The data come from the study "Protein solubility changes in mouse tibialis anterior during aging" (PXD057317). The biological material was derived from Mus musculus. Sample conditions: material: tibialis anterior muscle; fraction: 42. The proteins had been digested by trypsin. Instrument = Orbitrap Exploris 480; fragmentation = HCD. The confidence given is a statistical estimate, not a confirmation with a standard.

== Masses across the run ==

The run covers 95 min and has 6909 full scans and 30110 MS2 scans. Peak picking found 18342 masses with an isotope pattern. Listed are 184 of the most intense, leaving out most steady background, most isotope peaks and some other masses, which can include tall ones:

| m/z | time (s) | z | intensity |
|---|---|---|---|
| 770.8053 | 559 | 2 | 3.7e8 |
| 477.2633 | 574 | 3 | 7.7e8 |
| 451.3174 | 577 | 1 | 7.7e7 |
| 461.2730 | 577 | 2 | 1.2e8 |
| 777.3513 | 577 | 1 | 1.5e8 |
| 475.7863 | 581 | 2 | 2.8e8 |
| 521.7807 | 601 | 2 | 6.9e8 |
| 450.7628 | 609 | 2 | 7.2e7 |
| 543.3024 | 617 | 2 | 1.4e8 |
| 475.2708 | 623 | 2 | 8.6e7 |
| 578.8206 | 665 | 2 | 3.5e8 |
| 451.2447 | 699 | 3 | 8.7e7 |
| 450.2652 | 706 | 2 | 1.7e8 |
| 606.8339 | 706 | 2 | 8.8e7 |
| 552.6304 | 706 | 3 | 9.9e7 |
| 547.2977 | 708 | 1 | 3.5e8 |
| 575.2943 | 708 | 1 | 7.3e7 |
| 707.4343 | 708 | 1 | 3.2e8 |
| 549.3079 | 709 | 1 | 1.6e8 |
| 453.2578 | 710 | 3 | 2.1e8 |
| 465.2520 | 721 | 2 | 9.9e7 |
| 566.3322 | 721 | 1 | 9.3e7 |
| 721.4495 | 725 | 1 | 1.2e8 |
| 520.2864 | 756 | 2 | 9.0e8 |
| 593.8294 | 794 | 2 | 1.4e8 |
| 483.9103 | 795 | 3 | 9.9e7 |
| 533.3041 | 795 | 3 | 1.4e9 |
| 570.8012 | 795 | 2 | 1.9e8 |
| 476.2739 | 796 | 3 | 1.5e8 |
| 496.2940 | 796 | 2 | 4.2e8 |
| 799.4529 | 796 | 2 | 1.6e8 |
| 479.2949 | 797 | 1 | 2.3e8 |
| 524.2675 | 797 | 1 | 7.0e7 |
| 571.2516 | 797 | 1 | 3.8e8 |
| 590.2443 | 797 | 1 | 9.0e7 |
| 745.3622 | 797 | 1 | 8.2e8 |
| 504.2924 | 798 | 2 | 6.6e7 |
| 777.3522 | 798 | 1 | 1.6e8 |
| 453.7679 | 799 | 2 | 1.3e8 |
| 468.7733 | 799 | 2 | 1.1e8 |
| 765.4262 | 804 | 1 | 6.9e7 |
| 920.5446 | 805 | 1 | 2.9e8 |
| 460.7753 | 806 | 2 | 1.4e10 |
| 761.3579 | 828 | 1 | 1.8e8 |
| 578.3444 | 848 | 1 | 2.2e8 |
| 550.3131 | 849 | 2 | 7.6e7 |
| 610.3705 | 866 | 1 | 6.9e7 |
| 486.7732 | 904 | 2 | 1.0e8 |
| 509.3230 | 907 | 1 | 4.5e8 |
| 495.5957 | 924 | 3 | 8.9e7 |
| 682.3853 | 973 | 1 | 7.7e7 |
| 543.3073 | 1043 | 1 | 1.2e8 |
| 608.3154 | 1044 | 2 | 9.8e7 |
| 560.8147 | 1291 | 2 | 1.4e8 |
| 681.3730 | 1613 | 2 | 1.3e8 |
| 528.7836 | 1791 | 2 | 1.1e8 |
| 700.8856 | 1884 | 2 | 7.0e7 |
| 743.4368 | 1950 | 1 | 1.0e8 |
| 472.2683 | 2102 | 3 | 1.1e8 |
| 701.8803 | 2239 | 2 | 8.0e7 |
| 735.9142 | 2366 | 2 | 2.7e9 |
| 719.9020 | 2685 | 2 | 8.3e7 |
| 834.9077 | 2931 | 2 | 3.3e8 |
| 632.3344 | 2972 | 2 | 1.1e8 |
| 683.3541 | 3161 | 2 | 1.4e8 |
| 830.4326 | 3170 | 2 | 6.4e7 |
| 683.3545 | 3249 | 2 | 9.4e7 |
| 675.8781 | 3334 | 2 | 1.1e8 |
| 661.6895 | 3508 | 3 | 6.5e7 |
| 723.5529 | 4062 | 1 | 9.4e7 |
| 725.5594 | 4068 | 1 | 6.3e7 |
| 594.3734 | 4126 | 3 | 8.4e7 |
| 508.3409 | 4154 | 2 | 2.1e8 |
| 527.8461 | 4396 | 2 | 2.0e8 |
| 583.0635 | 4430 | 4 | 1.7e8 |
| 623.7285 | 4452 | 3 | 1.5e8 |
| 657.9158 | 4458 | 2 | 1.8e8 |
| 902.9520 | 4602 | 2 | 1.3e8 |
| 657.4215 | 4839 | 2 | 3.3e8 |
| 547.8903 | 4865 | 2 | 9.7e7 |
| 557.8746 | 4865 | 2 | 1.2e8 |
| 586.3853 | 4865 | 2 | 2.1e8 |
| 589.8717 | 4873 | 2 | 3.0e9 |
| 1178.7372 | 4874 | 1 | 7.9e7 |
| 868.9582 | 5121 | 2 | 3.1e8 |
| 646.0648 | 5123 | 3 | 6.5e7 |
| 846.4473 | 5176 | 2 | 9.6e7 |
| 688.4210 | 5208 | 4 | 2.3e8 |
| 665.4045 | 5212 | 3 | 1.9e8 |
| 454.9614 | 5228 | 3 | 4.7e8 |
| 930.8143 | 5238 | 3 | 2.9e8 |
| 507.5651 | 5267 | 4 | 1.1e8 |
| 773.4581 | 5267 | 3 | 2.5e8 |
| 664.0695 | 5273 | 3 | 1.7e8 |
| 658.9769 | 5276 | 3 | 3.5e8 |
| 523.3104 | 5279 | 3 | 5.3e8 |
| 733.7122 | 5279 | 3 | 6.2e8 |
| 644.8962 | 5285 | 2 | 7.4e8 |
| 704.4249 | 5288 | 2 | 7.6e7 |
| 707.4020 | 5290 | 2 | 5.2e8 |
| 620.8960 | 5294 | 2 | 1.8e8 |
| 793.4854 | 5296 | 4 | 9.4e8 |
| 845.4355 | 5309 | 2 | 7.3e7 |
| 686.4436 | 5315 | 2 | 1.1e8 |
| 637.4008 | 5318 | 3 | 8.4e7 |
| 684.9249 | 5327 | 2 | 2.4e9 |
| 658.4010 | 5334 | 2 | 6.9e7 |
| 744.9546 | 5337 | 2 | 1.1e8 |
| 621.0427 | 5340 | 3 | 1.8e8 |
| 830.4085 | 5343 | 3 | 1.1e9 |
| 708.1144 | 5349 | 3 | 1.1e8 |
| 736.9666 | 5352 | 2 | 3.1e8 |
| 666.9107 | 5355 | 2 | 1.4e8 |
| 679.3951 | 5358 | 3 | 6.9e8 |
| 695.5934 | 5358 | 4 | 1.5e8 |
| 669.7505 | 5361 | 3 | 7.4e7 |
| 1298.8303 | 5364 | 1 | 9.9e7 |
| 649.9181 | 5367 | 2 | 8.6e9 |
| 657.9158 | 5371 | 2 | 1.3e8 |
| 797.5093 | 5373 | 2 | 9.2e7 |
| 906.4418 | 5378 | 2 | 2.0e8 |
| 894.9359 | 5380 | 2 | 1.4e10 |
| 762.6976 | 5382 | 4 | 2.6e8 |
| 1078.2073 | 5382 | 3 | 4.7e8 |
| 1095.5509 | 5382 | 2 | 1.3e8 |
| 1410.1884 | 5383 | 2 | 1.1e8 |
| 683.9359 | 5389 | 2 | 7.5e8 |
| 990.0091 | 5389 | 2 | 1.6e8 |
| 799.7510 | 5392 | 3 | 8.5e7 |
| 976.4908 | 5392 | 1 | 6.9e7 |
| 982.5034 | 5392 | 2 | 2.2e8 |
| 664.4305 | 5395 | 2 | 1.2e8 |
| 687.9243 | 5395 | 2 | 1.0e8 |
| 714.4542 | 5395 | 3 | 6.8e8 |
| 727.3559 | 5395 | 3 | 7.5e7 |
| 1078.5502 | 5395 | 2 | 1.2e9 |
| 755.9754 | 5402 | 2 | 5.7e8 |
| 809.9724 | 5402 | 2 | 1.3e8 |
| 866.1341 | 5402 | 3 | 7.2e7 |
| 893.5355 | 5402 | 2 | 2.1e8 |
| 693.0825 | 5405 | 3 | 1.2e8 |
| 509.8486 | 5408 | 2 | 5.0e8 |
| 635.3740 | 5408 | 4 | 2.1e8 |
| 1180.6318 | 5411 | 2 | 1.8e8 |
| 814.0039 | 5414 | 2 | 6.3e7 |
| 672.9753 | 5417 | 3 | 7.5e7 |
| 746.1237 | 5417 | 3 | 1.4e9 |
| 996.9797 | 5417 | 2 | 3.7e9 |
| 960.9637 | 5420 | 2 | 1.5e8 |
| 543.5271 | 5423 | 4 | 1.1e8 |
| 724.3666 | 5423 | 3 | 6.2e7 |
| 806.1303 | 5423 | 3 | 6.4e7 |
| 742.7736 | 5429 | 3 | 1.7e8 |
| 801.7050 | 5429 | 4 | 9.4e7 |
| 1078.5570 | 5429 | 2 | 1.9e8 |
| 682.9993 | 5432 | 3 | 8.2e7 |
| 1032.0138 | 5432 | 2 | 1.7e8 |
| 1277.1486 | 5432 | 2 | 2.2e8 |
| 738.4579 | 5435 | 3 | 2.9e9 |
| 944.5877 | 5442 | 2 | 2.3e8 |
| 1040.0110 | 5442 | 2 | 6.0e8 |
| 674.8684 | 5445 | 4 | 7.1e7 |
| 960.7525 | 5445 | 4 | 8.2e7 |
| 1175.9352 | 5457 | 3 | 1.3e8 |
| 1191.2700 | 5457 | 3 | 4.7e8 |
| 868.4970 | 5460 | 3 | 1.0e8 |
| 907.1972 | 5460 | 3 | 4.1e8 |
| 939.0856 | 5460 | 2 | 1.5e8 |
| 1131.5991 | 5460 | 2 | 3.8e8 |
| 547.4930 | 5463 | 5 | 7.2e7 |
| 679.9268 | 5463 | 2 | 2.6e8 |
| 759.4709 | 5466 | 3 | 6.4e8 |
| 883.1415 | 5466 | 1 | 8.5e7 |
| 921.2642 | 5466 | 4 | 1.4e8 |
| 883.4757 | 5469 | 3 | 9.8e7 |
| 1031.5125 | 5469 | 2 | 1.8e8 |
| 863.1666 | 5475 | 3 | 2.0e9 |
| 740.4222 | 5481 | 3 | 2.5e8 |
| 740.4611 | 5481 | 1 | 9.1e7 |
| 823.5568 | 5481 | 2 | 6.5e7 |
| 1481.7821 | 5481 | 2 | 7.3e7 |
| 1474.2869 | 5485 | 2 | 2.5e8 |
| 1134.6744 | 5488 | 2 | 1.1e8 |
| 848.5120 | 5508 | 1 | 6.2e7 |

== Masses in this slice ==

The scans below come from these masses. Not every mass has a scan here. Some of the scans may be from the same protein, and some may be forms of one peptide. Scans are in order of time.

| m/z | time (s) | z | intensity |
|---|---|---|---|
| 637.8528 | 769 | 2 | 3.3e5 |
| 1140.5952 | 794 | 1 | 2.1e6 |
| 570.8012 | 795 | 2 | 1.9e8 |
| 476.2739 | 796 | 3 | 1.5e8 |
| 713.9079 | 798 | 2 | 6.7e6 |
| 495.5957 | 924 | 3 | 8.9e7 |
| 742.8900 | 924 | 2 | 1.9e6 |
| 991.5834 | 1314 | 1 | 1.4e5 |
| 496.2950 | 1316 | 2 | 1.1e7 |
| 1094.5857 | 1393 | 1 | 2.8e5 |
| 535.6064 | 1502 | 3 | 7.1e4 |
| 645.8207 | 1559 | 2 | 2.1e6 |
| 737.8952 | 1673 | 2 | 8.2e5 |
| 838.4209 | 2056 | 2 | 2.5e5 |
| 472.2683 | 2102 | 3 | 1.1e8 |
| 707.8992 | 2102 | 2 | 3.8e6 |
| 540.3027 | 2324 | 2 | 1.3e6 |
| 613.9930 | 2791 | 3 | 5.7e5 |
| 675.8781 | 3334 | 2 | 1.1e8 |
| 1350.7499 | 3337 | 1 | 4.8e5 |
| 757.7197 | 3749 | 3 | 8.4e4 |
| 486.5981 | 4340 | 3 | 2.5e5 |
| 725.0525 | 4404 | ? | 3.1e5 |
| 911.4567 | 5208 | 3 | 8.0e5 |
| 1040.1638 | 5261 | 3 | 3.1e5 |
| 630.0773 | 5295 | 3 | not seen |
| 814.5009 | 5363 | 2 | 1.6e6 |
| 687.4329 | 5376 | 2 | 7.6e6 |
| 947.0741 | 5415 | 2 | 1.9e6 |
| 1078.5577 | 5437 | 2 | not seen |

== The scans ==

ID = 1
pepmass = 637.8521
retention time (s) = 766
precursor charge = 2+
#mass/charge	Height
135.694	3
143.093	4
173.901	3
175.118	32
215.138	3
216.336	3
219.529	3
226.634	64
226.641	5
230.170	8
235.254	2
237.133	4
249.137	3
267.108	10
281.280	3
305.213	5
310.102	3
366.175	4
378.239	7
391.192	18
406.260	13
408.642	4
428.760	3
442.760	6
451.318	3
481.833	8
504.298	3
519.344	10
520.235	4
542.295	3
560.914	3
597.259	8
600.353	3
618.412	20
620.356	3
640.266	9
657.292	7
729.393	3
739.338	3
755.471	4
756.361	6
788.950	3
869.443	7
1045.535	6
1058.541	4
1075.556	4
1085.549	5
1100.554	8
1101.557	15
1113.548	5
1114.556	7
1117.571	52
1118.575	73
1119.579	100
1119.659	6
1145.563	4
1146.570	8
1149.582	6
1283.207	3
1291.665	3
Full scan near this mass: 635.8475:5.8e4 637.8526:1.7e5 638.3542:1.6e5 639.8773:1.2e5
Peak assignments:
175.118: y1 +R
391.192: y3 +SE
520.235: y4 +E
657.292: y5 +H
756.361: y6 +V
869.443: y7 +I
406.260: b1 +[TMTpro]-T
519.344: b2 +I
618.412: b3 +V
755.471: b4 +H
378.239: b4 2+
442.760: b5 2+ +E
640.266: y5-NH3
739.338: y6-NH3
366.175: internal-VHE
305.213: whole tag
Ranked matches:
- [TMTpro]-TIVHESER 99%

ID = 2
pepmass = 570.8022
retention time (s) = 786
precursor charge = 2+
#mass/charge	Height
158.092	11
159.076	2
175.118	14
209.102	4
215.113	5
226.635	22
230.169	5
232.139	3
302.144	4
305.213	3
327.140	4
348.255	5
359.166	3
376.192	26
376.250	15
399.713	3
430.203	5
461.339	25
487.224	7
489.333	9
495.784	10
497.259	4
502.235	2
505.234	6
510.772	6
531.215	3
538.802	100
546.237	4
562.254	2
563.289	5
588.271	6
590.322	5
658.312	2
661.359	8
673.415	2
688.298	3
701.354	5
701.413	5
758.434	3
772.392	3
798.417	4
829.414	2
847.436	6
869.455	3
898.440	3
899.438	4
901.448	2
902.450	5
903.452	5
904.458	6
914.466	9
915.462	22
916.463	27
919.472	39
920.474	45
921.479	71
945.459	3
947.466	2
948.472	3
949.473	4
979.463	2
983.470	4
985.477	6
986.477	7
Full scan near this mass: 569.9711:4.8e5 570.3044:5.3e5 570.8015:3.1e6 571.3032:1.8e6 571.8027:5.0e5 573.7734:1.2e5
Peak assignments:
175.118: y1 +R
232.139: y2 +G
376.192: y4 +GS
505.234: y5 +E
376.250: b1 +[TMTpro]-A
489.333: b2 +I
158.092: y1-NH3
215.113: y2-NH3
302.144: y3-NH3
359.166: y4-NH3
487.224: y5-H2O
588.271: y6-CH4SO
701.354: y7-CH4SO
701.413: b4-CH4SO
758.434: b5-CH4SO
948.472: b7-H2O
348.255: a1
461.339: a2
538.802: precursor-CH4SO 2+
305.213: whole tag
Ranked matches:
- [TMTpro]-AIM[Oxidation]EGSGR 99%

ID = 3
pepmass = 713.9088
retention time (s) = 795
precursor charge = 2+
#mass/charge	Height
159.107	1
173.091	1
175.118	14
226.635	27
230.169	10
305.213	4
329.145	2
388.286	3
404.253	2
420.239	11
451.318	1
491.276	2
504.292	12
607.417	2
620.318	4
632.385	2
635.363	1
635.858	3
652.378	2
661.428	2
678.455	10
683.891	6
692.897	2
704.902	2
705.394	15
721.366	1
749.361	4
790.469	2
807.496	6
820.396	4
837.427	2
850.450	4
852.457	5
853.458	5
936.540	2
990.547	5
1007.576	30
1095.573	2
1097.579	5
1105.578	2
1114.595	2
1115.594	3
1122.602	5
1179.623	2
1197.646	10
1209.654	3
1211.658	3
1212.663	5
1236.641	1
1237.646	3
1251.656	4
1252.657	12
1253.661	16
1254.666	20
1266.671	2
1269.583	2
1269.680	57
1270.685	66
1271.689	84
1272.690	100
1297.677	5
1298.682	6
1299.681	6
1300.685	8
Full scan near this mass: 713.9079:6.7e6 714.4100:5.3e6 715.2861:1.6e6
Peak assignments:
175.118: y1 +R
607.417: y2 +K[TMTpro]
678.455: y3 +A
807.496: y4 +E
404.253: y4 2+
936.540: y5 +E
1007.576: y6 +A
504.292: y6 2+
420.239: b1 +[TMTpro]-D
491.276: b2 +A
620.318: b3 +E
749.361: b4 +E
820.396: b5 +A
661.428: y3-NH3
790.469: y4-NH3
990.547: y6-NH3
721.366: a4
704.902: precursor-H2O 2+
705.394: precursor-NH3 2+
305.213: whole tag
Ranked matches:
- [TMTpro]-DAEEAK[TMTpro]R 99%

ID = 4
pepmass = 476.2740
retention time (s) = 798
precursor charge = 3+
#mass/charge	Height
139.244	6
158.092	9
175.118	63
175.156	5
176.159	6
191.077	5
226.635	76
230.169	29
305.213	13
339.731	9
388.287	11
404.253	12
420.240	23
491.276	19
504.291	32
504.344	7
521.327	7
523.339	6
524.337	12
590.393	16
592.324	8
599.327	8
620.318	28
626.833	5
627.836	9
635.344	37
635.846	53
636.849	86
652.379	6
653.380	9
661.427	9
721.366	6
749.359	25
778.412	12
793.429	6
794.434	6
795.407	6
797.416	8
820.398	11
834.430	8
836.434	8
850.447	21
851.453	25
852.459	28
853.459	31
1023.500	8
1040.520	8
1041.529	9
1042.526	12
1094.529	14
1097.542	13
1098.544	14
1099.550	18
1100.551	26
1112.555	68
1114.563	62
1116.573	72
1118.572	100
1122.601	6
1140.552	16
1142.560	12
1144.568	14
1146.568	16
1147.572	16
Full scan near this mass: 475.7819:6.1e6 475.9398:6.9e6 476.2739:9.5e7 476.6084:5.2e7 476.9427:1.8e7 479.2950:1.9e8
The same neutral mass as scan 3, in a different charge state and at about the same time. Shared peaks include scan 3's b1, b2, b3, b4, b5, y1, y4 2+ and y6 2+.
Peak assignments:
175.118: y1 +R
339.731: y3 2+ +AK[TMTpro]
404.253: y4 2+ +E
504.291: y6 2+ +AE
420.240: b1 +[TMTpro]-D
491.276: b2 +A
620.318: b3 +E
749.359: b4 +E
820.398: b5 +A
158.092: y1-NH3
590.393: y2-NH3
661.427: y3-NH3
592.324: a3
721.366: a4
305.213: whole tag
Ranked matches:
- [TMTpro]-DAEEAK[TMTpro]R 99%

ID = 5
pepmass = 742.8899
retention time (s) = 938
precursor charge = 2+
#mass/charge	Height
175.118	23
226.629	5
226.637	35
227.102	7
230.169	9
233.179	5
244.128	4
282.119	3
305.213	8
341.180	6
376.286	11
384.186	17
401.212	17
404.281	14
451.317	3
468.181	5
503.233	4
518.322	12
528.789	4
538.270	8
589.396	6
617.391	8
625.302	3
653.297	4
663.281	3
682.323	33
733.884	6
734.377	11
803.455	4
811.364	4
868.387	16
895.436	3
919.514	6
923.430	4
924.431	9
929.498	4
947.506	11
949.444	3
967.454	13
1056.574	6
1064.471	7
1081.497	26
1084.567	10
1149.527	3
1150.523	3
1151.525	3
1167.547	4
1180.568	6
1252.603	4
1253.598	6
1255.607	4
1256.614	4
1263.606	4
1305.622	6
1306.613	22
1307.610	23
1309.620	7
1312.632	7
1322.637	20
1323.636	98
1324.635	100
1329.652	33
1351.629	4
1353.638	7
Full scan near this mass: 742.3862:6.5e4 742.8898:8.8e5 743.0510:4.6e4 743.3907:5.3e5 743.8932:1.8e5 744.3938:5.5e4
Peak assignments:
175.118: y1 +R
401.212: y3 +PE
538.270: y4 +H
625.302: y5 +S
682.323: y6 +G
811.364: y7 +E
868.387: y8 +G
967.454: y9 +V
1081.497: y10 +N
404.281: b1 +[TMTpro]-V
518.322: b2 +N
617.391: b3 +V
803.455: b5 +GE
947.506: b7 +GS
1084.567: b8 +H
384.186: y3-NH3
949.444: y9-H2O
1064.471: y10-NH3
929.498: b7-H2O
376.286: a1
589.396: a3
919.514: a7
1056.574: a8
733.884: precursor-H2O 2+
734.377: precursor-NH3 2+
282.119: internal-GSH
305.213: whole tag
Ranked matches:
- [TMTpro]-VNVGEGSHPER 99%

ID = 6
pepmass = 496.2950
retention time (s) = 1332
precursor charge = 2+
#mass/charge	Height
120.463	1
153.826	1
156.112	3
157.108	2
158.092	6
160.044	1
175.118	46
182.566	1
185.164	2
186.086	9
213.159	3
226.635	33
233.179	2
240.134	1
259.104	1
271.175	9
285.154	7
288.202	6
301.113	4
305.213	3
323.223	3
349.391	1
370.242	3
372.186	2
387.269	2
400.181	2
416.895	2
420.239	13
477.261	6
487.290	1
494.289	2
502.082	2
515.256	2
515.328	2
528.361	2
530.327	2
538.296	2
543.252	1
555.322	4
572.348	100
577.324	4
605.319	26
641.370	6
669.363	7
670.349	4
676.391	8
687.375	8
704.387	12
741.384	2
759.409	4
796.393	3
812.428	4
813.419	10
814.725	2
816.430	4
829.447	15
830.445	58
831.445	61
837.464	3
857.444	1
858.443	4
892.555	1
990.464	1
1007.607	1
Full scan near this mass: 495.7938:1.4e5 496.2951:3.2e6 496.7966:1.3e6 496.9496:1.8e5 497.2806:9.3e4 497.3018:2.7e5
Peak assignments:
175.118: y1 +R
288.202: y2 +L
387.269: y3 +V
515.328: y5 +AG
572.348: y6 +G
420.239: b1 +[TMTpro]-D
477.261: b2 +G
605.319: b4 +AG
704.387: b5 +V
157.108: y1-H2O
158.092: y1-NH3
271.175: y2-NH3
370.242: y3-NH3
555.322: y6-NH3
577.324: a4
676.391: a5
487.290: precursor-H2O 2+
185.164: internal-VL-CO
186.086: internal-GAG
213.159: internal-VL
285.154: internal-GAGV
305.213: whole tag
Ranked matches:
- [TMTpro]-DGAGVLR 98%

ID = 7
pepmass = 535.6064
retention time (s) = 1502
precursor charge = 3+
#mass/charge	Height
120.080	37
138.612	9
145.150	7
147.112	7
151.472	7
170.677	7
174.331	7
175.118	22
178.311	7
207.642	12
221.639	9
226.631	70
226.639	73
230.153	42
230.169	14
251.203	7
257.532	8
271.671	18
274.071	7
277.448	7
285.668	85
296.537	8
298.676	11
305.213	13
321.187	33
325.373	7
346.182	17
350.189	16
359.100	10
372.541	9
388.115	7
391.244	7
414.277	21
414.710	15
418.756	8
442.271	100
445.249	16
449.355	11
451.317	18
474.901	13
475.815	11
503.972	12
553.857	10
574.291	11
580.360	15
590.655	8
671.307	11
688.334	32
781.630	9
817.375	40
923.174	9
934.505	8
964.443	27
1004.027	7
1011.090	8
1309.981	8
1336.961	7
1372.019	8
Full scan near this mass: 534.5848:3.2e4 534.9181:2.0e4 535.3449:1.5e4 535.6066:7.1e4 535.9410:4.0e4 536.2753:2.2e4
Peak assignments:
175.118: y1 +R
346.182: y3 +NG
445.249: y4 +V
574.291: y5 +E
688.334: y6 +N
817.375: y7 +E
964.443: y8 +F
442.271: b1 +[TMTpro]-H
221.639: b1 2+
285.668: b2 2+ +Q
321.187: b3 2+ +A
671.307: y6-NH3
414.277: a1
120.080: imm. F
305.213: whole tag
Ranked matches:
- [TMTpro]-HQAFENEVNGR 99%

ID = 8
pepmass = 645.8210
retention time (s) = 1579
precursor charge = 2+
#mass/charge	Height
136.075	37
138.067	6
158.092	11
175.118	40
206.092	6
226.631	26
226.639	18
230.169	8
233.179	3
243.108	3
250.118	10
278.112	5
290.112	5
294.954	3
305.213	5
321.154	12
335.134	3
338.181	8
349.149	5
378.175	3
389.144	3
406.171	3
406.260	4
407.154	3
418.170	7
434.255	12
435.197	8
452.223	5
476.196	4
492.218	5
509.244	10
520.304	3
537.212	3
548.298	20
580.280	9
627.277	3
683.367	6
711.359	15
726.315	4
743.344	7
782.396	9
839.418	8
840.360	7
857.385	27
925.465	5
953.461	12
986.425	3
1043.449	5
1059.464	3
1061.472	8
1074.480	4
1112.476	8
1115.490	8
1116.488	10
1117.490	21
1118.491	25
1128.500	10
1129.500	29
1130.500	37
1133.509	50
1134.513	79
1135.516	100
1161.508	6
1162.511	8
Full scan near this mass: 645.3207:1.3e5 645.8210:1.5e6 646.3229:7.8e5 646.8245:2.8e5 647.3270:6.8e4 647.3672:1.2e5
Peak assignments:
175.118: y1 +R
338.181: y2 +Y
452.223: y3 +N
509.244: y4 +G
580.280: y5 +A
743.344: y6 +Y
857.385: y7 +N
434.255: b1 +[TMTpro]-E
548.298: b2 +N
711.359: b3 +Y
782.396: b4 +A
839.418: b5 +G
953.461: b6 +N
158.092: y1-NH3
321.154: y2-NH3
435.197: y3-NH3
492.218: y4-NH3
726.315: y6-NH3
840.360: y7-NH3
406.260: a1
520.304: a2
683.367: a3
925.465: a6
243.108: internal-AGN
335.134: internal-GNY
349.149: internal-NYA
406.171: internal-NYAG
136.075: imm. Y
305.213: whole tag
Ranked matches:
- [TMTpro]-ENYAGNYR 99%

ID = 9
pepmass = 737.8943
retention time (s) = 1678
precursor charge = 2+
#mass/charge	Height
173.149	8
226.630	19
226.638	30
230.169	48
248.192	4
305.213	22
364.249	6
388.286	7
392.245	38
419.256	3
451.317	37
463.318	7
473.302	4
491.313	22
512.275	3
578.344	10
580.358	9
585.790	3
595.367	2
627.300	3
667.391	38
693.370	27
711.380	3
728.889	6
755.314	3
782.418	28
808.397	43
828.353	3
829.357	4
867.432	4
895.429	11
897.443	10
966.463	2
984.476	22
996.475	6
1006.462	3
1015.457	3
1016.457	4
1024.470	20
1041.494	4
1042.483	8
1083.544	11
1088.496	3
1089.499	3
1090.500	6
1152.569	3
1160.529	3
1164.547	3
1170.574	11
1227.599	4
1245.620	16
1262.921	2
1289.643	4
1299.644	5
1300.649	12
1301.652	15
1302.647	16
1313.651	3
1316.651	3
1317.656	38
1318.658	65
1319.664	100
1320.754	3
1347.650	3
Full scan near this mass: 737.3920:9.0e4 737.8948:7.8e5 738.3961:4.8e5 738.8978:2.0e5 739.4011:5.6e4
Peak assignments:
451.317: y1 +K[TMTpro]
580.358: y2 +E
667.391: y3 +S
782.418: y4 +D
897.443: y5 +D
984.476: y6 +S
1083.544: y7 +V
392.245: b1 +[TMTpro]-S
491.313: b2 +V
578.344: b3 +S
693.370: b4 +D
808.397: b5 +D
895.429: b6 +S
1024.470: b7 +E
966.463: y6-H2O
473.302: b2-H2O
1006.462: b7-H2O
364.249: a1
463.318: a2
867.432: a6
996.475: a7
728.889: precursor-H2O 2+
305.213: whole tag
Ranked matches:
- [TMTpro]-SVSDDSEK[TMTpro] 99%

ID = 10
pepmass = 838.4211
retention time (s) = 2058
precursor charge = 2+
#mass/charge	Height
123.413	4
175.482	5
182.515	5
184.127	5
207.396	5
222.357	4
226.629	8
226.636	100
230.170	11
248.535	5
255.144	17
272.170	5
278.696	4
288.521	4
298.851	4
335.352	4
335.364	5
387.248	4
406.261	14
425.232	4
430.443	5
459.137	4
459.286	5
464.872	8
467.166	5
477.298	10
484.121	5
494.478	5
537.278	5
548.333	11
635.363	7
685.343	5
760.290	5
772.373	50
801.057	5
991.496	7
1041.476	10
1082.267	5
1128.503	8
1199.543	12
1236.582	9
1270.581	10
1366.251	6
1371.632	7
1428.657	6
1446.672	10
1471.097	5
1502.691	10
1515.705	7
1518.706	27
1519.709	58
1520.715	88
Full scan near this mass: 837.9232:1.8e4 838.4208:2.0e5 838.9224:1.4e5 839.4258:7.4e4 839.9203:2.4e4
Peak assignments:
272.170: y2 +PR
685.343: y7
772.373: y8 +S
1041.476: y11 +GPD
1128.503: y12 +S
1199.543: y13 +A
1270.581: y14 +A
406.261: b1 +[TMTpro]-T
477.298: b2 +A
548.333: b3 +A
635.363: b4 +S
991.496: b8
1236.582: b11 +MGG
255.144: y2-NH3
537.278: y6-NH3
459.286: b2-H2O
Ranked matches:
- [TMTpro]-TAASGPDSMGGPAPR 99%

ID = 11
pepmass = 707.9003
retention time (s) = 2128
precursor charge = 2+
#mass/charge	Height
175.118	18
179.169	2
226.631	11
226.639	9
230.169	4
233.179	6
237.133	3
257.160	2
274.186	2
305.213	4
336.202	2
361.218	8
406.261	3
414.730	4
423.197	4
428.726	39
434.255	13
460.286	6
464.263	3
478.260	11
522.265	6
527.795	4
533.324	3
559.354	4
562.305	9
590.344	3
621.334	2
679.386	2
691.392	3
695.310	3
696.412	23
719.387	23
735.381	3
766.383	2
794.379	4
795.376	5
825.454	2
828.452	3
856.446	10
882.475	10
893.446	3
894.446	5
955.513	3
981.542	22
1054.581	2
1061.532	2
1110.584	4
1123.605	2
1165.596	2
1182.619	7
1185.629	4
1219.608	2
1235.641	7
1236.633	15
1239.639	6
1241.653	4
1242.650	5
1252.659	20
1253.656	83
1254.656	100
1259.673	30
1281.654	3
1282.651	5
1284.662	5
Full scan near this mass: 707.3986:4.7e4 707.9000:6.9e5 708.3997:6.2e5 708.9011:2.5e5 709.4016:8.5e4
Peak assignments:
175.118: y1 +R
274.186: y2 +V
361.218: y3 +S
460.286: y4 +V
559.354: y5 +V
696.412: y6 +H
825.454: y7 +E
882.475: y8 +G
981.542: y9 +V
434.255: b1 +[TMTpro]-E
533.324: b2 +V
590.344: b3 +G
719.387: b4 +E
856.446: b5 +H
428.726: b5 2+
955.513: b6 +V
478.260: b6 2+
1054.581: b7 +V
527.795: b7 2+
257.160: y2-NH3
679.386: y6-NH3
1123.605: b8-H2O
562.305: b8-H2O 2+
406.261: a1
691.392: a4
828.452: a5
336.202: internal-HVV
423.197: internal-VGEH
305.213: whole tag
Ranked matches:
- [TMTpro]-EVGEHVVSVR 99%

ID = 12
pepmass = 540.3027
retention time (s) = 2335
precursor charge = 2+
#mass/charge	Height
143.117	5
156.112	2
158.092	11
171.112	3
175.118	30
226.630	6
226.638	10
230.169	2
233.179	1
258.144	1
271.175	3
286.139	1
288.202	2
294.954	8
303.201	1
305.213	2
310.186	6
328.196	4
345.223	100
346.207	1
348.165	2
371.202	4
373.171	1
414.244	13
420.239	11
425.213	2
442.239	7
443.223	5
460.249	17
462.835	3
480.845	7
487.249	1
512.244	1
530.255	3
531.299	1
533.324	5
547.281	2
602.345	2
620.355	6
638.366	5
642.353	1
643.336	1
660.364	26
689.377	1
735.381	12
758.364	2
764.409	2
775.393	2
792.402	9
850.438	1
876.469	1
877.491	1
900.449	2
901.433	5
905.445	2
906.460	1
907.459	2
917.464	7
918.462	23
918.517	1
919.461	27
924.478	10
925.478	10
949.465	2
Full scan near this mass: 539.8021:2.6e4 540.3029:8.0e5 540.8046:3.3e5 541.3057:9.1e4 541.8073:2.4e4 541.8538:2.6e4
Peak assignments:
175.118: y1 +R
288.202: y2 +L
345.223: y3 +G
460.249: y4 +D
547.281: y5 +S
660.364: y6 +L
420.239: b1 +[TMTpro]-D
533.324: b2 +L
620.355: b3 +S
735.381: b4 +D
792.402: b5 +G
158.092: y1-NH3
271.175: y2-NH3
328.196: y3-NH3
442.239: y4-H2O
443.223: y4-NH3
530.255: y5-NH3
642.353: y6-H2O
643.336: y6-NH3
602.345: b3-H2O
764.409: a5
531.299: precursor-H2O 2+
143.117: internal-GL-CO
171.112: internal-GL
286.139: internal-DGL
373.171: internal-LSDG
305.213: whole tag
Ranked matches:
- [TMTpro]-DLSDGLR 99%

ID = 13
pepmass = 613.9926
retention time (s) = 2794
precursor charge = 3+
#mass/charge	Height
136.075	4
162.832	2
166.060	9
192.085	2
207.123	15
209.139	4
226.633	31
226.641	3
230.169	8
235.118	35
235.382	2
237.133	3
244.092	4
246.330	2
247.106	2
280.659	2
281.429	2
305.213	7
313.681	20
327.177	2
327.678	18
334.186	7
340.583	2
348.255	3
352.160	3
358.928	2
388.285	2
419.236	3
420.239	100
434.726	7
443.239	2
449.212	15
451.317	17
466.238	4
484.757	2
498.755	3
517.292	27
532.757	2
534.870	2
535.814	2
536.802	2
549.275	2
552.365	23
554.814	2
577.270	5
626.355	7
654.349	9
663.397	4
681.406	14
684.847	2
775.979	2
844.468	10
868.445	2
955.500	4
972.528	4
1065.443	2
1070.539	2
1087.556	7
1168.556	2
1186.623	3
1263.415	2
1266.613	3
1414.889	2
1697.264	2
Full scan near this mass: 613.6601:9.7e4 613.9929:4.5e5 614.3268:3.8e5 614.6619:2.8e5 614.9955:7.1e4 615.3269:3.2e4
Peak assignments:
451.317: y1 +K[TMTpro]
552.365: y2 +T
681.406: y3 +E
844.468: y4 +Y
972.528: y5 +Q
1087.556: y6 +D
1186.623: y7 +V
420.239: b1 +[TMTpro]-D
517.292: b2 +P
654.349: b3 +H
327.678: b3 2+
868.445: b5 +VD
434.726: b5 2+
498.755: b6 2+ +Q
663.397: y3-H2O
955.500: y5-NH3
626.355: a3
207.123: internal-PH-CO
209.139: internal-HV-CO
235.118: internal-PH
237.133: internal-HV
244.092: internal-DQ
334.186: internal-PHV
352.160: internal-HVD
449.212: internal-PHVD
577.270: internal-PHVDQ
136.075: imm. Y
305.213: whole tag
Ranked matches:
- [TMTpro]-DPHVDQYETK[TMTpro] 99%

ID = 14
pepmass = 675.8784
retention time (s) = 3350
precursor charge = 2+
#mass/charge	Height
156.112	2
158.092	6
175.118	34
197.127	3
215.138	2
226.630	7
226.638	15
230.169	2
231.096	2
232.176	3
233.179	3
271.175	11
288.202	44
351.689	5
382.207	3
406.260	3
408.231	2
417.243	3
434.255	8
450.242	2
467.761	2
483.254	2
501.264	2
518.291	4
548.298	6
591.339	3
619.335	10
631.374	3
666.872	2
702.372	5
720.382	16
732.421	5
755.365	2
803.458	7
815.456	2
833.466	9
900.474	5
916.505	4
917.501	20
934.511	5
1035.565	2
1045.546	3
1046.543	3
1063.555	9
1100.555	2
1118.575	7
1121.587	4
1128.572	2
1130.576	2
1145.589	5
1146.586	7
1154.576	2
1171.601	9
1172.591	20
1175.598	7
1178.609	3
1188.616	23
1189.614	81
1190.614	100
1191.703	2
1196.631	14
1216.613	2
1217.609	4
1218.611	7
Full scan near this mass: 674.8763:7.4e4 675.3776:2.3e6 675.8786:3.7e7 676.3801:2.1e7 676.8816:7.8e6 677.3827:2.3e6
Peak assignments:
175.118: y1 +R
288.202: y2 +L
417.243: y3 +E
518.291: y4 +T
631.374: y5 +L
732.421: y6 +T
803.458: y7 +A
917.501: y8 +N
434.255: b1 +[TMTpro]-E
548.298: b2 +N
619.335: b3 +A
720.382: b4 +T
833.466: b5 +L
934.511: b6 +T
1063.555: b7 +E
158.092: y1-NH3
271.175: y2-NH3
501.264: y4-NH3
900.474: y8-NH3
702.372: b4-H2O
815.456: b5-H2O
916.505: b6-H2O
1045.546: b7-H2O
406.260: a1
591.339: a3
1035.565: a7
666.872: precursor-H2O 2+
1046.543: b7-H2O iso1
Ranked matches:
- [TMTpro]-ENATLTELR 99%

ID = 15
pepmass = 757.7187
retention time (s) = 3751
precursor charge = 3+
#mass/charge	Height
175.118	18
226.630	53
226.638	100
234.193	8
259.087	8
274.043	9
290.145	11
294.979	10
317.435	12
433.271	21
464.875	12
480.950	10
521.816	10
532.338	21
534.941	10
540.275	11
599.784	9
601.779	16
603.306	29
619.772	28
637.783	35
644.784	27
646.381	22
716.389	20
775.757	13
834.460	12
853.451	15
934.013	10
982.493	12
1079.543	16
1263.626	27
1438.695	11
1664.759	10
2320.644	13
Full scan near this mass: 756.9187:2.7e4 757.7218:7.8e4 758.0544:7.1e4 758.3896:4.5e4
Peak assignments:
175.118: y1 +R
290.145: y2 +D
603.306: y5 +LAE
716.389: y6 +L
853.451: y7 +H
982.493: y8 +E
1079.543: y9 +P
540.275: y9 2+
1263.626: y11 +PS
433.271: b1 +[TMTpro]-Q
532.338: b2 +V
646.381: b3 +N
834.460: b5 +ST
Ranked matches:
- [TMTpro]-QVNSTSSPSPEHLLAEDR 99%

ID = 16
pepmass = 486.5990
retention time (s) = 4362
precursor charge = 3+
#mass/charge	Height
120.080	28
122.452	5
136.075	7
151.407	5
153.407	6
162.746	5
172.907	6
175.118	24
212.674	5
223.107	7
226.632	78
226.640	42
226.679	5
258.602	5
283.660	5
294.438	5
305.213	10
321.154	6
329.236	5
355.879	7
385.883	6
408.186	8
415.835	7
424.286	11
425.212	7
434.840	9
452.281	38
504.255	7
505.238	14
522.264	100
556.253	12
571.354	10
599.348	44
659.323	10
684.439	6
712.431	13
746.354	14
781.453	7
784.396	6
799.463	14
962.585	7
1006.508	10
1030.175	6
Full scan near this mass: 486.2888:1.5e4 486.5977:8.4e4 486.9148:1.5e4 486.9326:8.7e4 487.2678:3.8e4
Peak assignments:
175.118: y1 +R
425.212: y3 +SY
522.264: y4 +P
659.323: y5 +H
746.354: y6 +S
1006.508: y8 +FL
452.281: b1 +[TMTpro]-F
599.348: b2 +F
712.431: b3 +L
799.463: b4 +S
321.154: y2-NH3
408.186: y3-NH3
504.255: y4-H2O
505.238: y4-NH3
781.453: b4-H2O
424.286: a1
571.354: a2
684.439: a3
120.080: imm. F
136.075: imm. Y
305.213: whole tag
Ranked matches:
- [TMTpro]-FFLSHPSYR 99%

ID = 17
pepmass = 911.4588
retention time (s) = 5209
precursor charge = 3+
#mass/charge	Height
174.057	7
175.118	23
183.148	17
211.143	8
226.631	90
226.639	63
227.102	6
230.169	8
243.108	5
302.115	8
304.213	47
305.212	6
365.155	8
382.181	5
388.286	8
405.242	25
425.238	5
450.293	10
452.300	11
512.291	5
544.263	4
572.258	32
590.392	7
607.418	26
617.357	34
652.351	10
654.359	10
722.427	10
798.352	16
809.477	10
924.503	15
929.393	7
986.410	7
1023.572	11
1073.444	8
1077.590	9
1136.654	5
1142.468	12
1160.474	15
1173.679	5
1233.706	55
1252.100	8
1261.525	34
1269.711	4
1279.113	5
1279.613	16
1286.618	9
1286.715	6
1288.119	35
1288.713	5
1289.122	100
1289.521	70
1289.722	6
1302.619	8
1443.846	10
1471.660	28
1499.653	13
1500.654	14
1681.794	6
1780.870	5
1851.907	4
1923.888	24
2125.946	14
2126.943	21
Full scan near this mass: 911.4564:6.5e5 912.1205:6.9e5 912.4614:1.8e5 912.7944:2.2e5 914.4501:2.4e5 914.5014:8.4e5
Peak assignments:
175.118: y1 +R
607.418: y2 +K[TMTpro]
304.213: y2 2+
809.477: y4 +SD
405.242: y4 2+
924.503: y5 +D
1023.572: y6 +V
512.291: y6 2+
1136.654: y7 +I
1233.706: y8 +P
617.357: y8 2+
1443.846: y10 +PL
174.057: b1 +[Acetyl]-M
302.115: b2 +Q
572.258: b4 +NR
798.352: b6 +PE
929.393: b7 +M
986.410: b8 +G
1073.444: b9 +S
1160.474: b10 +S
1289.521: b11 +E
1499.653: b13 +PL
1923.888: b17
2125.946: b19 +SD
590.392: y2-NH3
1142.468: b10-H2O
544.263: a4
1261.525: a11
1471.660: a13
183.148: internal-PL-CO
211.143: internal-PL
227.102: internal-PE
243.108: internal-QN
425.238: internal-PIVD
305.212: whole tag
1500.654: b13 iso1
2126.943: b19 iso1
Ranked matches:
- [Acetyl]-MQNRPEMGSSEPLPIVDSDK[TMTpro]R 99%

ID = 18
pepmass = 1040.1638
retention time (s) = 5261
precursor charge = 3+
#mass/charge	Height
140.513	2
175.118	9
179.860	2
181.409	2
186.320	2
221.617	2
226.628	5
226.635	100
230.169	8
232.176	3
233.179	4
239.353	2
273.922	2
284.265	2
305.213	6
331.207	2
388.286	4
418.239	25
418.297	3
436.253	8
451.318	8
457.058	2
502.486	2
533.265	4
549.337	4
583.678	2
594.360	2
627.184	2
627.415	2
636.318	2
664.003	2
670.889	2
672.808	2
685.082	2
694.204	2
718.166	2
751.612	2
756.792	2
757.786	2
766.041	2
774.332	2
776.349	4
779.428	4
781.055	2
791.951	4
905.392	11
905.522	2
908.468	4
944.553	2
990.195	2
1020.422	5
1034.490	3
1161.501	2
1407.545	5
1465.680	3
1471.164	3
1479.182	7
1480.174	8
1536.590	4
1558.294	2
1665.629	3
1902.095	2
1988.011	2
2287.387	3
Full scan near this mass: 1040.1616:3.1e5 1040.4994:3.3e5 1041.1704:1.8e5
Peak assignments:
175.118: y1 +R
331.207: y3 +GV
418.239: y4 +S
533.265: y5 +D
776.349: y7 +NE
905.392: y8 +E
1020.422: y9 +D
1407.545: y12 +EEE
1536.590: y13 +E
1665.629: y14 +E
436.253: b1 +[TMTpro]-M
549.337: b2 +L
779.428: b4 +TE
908.468: b5 +E
670.889: b6 2+ +K[TMTpro]
791.951: b8 2+ +IE
1034.490: precursor-NH3 3+
305.213: whole tag
Ranked matches:
- [TMTpro]-MLTEEK[TMTpro]IEEEEEDENEDSGVR 99%

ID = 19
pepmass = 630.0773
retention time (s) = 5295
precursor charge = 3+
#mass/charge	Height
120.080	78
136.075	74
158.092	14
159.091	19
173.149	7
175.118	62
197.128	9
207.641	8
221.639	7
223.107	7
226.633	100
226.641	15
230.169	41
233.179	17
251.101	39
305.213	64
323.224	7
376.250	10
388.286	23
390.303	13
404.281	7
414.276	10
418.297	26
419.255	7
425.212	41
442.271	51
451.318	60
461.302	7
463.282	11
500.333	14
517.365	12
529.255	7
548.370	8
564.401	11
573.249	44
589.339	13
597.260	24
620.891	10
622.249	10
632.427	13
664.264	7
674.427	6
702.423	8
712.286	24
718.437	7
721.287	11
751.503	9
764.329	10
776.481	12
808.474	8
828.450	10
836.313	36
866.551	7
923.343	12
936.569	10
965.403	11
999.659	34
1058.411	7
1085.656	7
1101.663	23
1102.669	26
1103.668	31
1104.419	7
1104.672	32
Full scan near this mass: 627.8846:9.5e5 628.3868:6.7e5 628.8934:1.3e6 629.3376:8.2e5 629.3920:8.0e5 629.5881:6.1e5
Peak assignments:
175.118: y1 +R
999.659: y6
500.333: y6 2+
418.297: b1 +[TMTpro]-L
517.365: b2 +V
776.481: b5 +TTG
158.092: y1-NH3
390.303: a1
305.213: whole tag
Ranked matches:
- [TMTpro]-LVTTGIPVVK[TMTpro]PR 90%

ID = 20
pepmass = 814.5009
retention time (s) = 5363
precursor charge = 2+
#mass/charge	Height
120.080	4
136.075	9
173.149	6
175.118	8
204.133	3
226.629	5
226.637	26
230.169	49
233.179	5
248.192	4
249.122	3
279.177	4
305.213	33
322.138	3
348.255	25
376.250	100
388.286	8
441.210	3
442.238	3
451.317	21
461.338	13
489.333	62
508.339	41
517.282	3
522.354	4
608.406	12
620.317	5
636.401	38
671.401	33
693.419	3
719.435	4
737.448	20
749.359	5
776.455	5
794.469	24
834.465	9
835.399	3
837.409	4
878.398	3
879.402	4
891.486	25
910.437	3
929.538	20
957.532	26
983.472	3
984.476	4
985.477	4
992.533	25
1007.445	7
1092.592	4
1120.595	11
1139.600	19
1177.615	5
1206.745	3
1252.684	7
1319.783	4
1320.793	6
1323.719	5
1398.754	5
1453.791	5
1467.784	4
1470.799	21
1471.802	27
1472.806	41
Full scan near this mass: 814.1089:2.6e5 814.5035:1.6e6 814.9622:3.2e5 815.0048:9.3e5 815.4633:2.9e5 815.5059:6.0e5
Peak assignments:
451.317: y1 +K[TMTpro]
522.354: y2 +A
1206.745: y9-H2O
120.080: imm. F
305.213: whole tag
Ranked matches:
- [TMTpro]-VGANITFVAK[TMTpro] 60%

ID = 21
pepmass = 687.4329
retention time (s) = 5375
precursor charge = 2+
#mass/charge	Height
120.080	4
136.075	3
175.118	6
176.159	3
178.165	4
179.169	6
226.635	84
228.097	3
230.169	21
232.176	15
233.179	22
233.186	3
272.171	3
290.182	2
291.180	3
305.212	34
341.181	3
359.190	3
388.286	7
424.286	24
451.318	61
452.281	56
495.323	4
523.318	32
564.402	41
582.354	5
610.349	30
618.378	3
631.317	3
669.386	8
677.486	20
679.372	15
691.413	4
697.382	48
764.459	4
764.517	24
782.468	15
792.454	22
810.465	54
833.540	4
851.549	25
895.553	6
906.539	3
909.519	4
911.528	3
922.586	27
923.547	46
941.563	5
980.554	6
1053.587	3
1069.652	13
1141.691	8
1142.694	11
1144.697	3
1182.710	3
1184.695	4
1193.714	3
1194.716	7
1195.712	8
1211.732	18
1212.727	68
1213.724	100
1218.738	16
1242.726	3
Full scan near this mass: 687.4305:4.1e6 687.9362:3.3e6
Peak assignments:
451.318: y1 +K[TMTpro]
564.402: y2 +L
677.486: y3 +L
764.517: y4 +S
851.549: y5 +S
922.586: y6 +A
452.281: b1 +[TMTpro]-F
523.318: b2 +A
610.349: b3 +S
697.382: b4 +S
810.465: b5 +L
923.547: b6 +L
833.540: y5-H2O
679.372: b4-H2O
792.454: b5-H2O
424.286: a1
495.323: a2
582.354: a3
669.386: a4
782.468: a5
895.553: a6
359.190: internal-ASSL
120.080: imm. F
305.212: whole tag
Ranked matches:
- [TMTpro]-FASSLLK[TMTpro] 99%

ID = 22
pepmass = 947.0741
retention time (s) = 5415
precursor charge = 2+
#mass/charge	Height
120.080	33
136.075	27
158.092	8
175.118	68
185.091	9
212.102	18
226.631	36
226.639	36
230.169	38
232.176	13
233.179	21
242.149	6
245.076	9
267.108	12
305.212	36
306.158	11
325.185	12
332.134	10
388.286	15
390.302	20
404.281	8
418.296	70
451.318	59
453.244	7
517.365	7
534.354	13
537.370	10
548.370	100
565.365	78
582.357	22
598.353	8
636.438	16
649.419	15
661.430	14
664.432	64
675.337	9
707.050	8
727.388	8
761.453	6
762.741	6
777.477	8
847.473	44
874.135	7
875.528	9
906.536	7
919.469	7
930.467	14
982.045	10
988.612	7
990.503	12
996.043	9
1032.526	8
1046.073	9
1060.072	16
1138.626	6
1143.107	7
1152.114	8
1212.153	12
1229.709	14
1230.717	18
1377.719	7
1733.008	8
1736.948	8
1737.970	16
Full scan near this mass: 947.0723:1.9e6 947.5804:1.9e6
Peak assignments:
451.318: y1 +K[TMTpro]
548.370: y2 +P
649.419: y3 +T
777.477: y4 +Q
1229.709: y8
418.296: b1 +[TMTpro]-L
565.365: b2 +F
664.432: b3 +V
875.528: b5 +PN
988.612: b6 +I
390.302: a1
537.370: a2
636.438: a3
212.102: internal-PN
242.149: internal-IQ
325.185: internal-PNI
453.244: internal-PNIQ
120.080: imm. F
305.212: whole tag
1230.717: y8 iso1
Ranked matches:
- [TMTpro]-LFVPNIQQTPK[TMTpro] 99%

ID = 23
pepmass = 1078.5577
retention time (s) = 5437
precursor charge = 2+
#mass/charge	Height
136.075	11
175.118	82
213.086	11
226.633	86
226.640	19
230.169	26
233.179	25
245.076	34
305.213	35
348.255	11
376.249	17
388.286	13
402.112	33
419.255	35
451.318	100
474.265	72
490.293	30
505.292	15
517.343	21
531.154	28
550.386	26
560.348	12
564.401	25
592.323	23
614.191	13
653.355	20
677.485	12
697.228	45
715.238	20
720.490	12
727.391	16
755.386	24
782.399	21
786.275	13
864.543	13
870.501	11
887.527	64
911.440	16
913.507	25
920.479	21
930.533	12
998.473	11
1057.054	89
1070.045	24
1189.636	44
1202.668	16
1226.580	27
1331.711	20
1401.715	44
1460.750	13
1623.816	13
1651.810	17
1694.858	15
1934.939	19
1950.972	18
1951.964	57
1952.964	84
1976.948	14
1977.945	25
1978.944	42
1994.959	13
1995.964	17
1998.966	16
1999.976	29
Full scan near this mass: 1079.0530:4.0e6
Peak assignments:
175.118: y1 +R
474.265: y4 +VAE
1189.636: y11
1401.715: y13 +PD
1651.810: y15 +SY
376.249: b1 +[TMTpro]-A
505.292: b2 +E
592.323: b3 +S
755.386: b4 +Y
348.255: a1
727.391: a4
1070.045: precursor-NH3 2+
136.075: imm. Y
305.213: whole tag
Ranked matches:
- [TMTpro]-AESYPDSSTLVIDVAER 90%

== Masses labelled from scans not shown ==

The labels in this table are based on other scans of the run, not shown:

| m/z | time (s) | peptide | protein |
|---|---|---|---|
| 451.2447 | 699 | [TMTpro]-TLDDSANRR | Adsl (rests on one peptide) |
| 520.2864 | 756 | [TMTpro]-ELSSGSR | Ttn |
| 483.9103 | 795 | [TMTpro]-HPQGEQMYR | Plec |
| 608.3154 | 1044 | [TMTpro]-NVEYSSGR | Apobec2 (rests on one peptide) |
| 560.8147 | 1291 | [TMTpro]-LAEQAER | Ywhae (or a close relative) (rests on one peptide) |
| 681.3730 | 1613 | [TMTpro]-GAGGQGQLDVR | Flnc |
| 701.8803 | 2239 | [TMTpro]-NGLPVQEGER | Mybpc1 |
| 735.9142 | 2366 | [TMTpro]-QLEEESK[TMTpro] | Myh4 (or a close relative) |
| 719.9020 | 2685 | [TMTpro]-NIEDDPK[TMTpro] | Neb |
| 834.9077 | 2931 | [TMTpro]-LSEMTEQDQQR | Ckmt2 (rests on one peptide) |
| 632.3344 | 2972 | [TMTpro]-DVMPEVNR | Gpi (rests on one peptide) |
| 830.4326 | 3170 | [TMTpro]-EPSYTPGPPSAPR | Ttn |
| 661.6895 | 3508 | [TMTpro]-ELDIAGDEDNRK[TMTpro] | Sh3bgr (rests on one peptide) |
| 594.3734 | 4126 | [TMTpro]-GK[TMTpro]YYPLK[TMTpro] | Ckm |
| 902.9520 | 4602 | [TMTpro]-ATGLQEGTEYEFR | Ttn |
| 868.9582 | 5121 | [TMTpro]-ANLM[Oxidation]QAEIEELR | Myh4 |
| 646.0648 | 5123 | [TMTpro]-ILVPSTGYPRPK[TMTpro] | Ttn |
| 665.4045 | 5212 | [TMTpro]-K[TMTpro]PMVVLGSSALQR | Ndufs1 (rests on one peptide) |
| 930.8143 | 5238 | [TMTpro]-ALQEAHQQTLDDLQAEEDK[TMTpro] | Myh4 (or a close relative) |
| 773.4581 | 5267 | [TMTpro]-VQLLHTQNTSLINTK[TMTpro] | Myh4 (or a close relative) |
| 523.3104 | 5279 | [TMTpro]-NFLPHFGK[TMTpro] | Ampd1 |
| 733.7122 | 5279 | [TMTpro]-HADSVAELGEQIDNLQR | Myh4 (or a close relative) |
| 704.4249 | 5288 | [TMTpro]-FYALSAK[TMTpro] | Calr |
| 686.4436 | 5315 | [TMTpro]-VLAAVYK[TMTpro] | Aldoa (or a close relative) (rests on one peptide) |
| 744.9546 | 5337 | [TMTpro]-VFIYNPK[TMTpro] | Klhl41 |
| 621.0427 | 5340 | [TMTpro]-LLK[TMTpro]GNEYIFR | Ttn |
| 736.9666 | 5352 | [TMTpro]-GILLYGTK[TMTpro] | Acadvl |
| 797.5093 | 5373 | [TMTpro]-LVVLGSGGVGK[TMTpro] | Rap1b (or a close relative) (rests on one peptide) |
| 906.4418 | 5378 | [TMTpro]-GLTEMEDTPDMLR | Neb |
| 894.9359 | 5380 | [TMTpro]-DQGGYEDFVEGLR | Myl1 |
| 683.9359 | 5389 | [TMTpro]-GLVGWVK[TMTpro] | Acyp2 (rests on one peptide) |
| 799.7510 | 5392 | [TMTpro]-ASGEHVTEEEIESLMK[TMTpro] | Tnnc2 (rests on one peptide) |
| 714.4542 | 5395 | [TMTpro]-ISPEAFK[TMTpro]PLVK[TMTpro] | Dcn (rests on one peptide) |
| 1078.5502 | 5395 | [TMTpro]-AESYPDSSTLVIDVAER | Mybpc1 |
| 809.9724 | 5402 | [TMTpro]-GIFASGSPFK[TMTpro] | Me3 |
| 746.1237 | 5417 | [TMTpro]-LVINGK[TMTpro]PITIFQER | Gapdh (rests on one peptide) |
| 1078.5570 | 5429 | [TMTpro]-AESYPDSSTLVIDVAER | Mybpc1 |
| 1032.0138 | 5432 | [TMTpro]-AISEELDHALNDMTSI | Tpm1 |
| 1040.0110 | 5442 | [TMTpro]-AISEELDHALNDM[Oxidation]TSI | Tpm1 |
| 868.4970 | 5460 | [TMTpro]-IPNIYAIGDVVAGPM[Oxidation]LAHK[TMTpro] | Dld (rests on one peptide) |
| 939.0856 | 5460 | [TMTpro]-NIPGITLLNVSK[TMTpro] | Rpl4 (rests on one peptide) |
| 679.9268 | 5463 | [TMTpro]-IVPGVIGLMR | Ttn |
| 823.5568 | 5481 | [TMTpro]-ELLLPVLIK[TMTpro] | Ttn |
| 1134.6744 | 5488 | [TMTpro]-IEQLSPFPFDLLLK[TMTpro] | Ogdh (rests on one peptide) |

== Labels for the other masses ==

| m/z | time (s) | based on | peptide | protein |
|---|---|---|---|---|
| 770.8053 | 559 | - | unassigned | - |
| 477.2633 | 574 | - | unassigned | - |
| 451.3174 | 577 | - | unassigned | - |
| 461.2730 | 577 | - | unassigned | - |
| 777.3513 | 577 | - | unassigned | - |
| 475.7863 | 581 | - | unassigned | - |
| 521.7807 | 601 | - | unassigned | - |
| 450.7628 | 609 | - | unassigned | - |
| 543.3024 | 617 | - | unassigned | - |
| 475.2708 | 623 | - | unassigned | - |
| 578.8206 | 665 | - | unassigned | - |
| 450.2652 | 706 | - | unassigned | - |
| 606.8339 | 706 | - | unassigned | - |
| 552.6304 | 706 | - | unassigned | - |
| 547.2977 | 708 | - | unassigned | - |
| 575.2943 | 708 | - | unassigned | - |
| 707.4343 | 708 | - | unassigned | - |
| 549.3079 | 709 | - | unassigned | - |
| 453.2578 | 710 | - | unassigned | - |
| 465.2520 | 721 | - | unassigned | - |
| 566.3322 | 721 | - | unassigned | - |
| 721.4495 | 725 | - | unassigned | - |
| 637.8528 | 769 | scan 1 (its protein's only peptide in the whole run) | [TMTpro]-TIVHESER | Cops4 (rests on one peptide) |
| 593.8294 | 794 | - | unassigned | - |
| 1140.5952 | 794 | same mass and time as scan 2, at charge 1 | [TMTpro]-AIM[Oxidation]EGSGR | Mybpc1 |
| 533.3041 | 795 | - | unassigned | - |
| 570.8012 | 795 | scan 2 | [TMTpro]-AIM[Oxidation]EGSGR | Mybpc1 |
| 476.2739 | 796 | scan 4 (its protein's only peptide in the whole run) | [TMTpro]-DAEEAK[TMTpro]R | Got2 (rests on one peptide) |
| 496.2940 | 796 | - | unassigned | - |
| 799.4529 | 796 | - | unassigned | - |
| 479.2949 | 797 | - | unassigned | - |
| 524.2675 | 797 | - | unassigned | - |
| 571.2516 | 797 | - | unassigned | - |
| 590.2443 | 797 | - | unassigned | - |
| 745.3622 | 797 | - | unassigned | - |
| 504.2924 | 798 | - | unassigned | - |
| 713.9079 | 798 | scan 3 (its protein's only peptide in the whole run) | [TMTpro]-DAEEAK[TMTpro]R | Got2 (rests on one peptide) |
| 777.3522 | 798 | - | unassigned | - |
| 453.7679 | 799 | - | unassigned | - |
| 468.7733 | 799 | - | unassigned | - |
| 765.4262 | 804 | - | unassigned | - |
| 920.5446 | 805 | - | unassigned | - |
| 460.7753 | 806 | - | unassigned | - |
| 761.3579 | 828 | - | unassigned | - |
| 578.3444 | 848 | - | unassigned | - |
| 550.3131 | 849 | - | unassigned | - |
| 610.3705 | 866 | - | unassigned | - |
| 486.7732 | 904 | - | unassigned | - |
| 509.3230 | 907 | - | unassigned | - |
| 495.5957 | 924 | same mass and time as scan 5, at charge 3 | [TMTpro]-VNVGEGSHPER | Flnc |
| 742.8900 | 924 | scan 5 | [TMTpro]-VNVGEGSHPER | Flnc |
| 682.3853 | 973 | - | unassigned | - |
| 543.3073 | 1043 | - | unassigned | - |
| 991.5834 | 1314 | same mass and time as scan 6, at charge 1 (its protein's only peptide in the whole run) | [TMTpro]-DGAGVLR | Rnf169 (rests on one peptide) |
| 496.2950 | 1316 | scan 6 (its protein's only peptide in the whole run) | [TMTpro]-DGAGVLR | Rnf169 (rests on one peptide) |
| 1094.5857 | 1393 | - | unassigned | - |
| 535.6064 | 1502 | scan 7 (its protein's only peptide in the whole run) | [TMTpro]-HQAFENEVNGR | Spta1 (rests on one peptide) |
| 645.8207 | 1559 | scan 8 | [TMTpro]-ENYAGNYR | Mybpc1 |
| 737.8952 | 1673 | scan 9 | [TMTpro]-SVSDDSEK[TMTpro] | Cul3 |
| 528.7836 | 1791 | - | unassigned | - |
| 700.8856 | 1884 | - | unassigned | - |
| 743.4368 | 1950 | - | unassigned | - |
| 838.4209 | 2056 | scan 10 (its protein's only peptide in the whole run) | [TMTpro]-TAASGPDSMGGPAPR | Yif1a (rests on one peptide) |
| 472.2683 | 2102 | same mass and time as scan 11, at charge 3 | [TMTpro]-EVGEHVVSVR | Flnc |
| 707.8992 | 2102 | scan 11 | [TMTpro]-EVGEHVVSVR | Flnc |
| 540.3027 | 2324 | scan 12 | [TMTpro]-DLSDGLR | Flnc (or a close relative) |
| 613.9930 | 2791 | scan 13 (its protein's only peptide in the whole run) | [TMTpro]-DPHVDQYETK[TMTpro] | Ehbp1l1 (rests on one peptide) |
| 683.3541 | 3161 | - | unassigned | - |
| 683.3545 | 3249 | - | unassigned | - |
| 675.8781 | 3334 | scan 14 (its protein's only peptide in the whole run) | [TMTpro]-ENATLTELR | Tmod4 (rests on one peptide) |
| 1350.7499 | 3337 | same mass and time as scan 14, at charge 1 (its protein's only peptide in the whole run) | [TMTpro]-ENATLTELR | Tmod4 (rests on one peptide) |
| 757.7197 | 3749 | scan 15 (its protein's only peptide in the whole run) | [TMTpro]-QVNSTSSPSPEHLLAEDR | Uprt (rests on one peptide) |
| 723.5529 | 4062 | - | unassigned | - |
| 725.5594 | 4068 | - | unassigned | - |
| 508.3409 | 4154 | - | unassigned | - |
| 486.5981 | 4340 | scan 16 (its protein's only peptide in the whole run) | [TMTpro]-FFLSHPSYR | Dnm1 (rests on one peptide) |
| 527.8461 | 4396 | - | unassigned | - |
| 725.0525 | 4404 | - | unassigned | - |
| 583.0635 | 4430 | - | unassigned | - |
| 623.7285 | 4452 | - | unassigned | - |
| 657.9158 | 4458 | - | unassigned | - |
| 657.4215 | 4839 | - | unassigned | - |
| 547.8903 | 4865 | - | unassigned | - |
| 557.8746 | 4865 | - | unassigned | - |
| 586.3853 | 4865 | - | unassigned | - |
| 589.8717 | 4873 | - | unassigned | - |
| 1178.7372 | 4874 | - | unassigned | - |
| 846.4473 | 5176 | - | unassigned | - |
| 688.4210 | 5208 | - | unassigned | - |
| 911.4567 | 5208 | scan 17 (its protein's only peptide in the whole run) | [Acetyl]-MQNRPEMGSSEPLPIVDSDK[TMTpro]R | Mknk1 (rests on one peptide) |
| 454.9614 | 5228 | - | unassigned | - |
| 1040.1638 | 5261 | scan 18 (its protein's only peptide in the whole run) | [TMTpro]-MLTEEK[TMTpro]IEEEEEDENEDSGVR | Skt (rests on one peptide) |
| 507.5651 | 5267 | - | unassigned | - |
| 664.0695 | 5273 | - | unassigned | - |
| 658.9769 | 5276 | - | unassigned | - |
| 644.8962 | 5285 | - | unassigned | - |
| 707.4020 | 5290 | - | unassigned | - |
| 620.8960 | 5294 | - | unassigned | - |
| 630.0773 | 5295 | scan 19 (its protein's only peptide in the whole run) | [TMTpro]-LVTTGIPVVK[TMTpro]PR | Bltp2 (rests on one peptide) |
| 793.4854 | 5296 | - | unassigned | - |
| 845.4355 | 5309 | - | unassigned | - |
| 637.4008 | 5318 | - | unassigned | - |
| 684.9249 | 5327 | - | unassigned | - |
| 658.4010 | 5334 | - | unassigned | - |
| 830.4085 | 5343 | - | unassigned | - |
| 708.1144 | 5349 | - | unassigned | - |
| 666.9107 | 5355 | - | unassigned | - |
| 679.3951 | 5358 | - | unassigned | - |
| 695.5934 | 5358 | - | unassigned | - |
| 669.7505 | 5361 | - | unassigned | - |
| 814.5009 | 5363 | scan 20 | [TMTpro]-VGANITFVAK[TMTpro] (uncertain) | Mybpc1, if the peptide is right |
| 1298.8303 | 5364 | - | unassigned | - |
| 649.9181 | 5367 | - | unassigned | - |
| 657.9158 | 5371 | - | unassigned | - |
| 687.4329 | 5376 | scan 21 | [TMTpro]-FASSLLK[TMTpro] | Uncharacterized protein C4orf54 homolog (E0CYV9) |
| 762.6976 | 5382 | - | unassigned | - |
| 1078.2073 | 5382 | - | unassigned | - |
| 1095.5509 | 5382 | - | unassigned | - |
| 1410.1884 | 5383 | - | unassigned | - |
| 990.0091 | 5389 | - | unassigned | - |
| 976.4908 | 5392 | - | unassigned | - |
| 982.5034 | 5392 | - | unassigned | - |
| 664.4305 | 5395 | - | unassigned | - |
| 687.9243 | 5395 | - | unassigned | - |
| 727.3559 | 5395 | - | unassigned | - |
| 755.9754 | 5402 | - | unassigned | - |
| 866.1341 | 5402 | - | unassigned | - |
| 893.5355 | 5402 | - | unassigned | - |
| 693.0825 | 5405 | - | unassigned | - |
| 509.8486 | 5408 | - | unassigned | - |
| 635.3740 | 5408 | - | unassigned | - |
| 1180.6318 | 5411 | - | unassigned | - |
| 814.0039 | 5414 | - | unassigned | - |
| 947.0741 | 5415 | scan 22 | [TMTpro]-LFVPNIQQTPK[TMTpro] | Uncharacterized protein C4orf54 homolog (E0CYV9) |
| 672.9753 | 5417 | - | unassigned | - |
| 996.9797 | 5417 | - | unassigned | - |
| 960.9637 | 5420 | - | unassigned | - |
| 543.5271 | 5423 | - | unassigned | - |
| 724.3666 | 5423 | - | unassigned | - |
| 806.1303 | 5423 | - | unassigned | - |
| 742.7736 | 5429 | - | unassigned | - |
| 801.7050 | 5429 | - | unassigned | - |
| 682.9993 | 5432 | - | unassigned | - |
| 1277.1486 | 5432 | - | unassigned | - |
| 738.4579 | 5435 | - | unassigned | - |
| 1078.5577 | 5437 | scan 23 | [TMTpro]-AESYPDSSTLVIDVAER | Mybpc1 |
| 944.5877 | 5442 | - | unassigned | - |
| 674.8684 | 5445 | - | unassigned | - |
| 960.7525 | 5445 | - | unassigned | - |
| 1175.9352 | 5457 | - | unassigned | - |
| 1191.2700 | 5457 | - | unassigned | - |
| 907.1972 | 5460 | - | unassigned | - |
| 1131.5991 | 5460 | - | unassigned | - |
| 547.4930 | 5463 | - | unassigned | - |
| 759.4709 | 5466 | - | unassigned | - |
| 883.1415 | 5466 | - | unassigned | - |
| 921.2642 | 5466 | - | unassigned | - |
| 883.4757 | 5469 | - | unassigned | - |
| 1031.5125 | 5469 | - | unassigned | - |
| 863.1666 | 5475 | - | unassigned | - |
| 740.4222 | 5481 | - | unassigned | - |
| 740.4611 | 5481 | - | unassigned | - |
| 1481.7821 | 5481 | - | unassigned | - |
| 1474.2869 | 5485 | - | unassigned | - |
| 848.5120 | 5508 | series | likely an ethoxylated polymer, one of a series with steps of C2H4O | - |

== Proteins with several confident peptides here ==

- Scans 2, 8 and 23: 3 peptides of Myosin-binding protein C, slow-type (Mybpc1, A0A571BEN1). These scans cover residues 121-128, 552-559 and 562-578 of its 1139 residues. Scan 20 may belong here too.
- Scans 5, 11 and 12: 3 peptides of Filamin-C (Flnc, Q8VHX6). These scans cover residues 64-70, 757-767 and 2010-2019 of its 2726 residues. 1 of the peptides could also come from a close relative.
- Scans 21 and 22: 2 peptides of Uncharacterized protein C4orf54 homolog (E0CYV9). These scans cover residues 797-803 and 979-989 of its 1786 residues.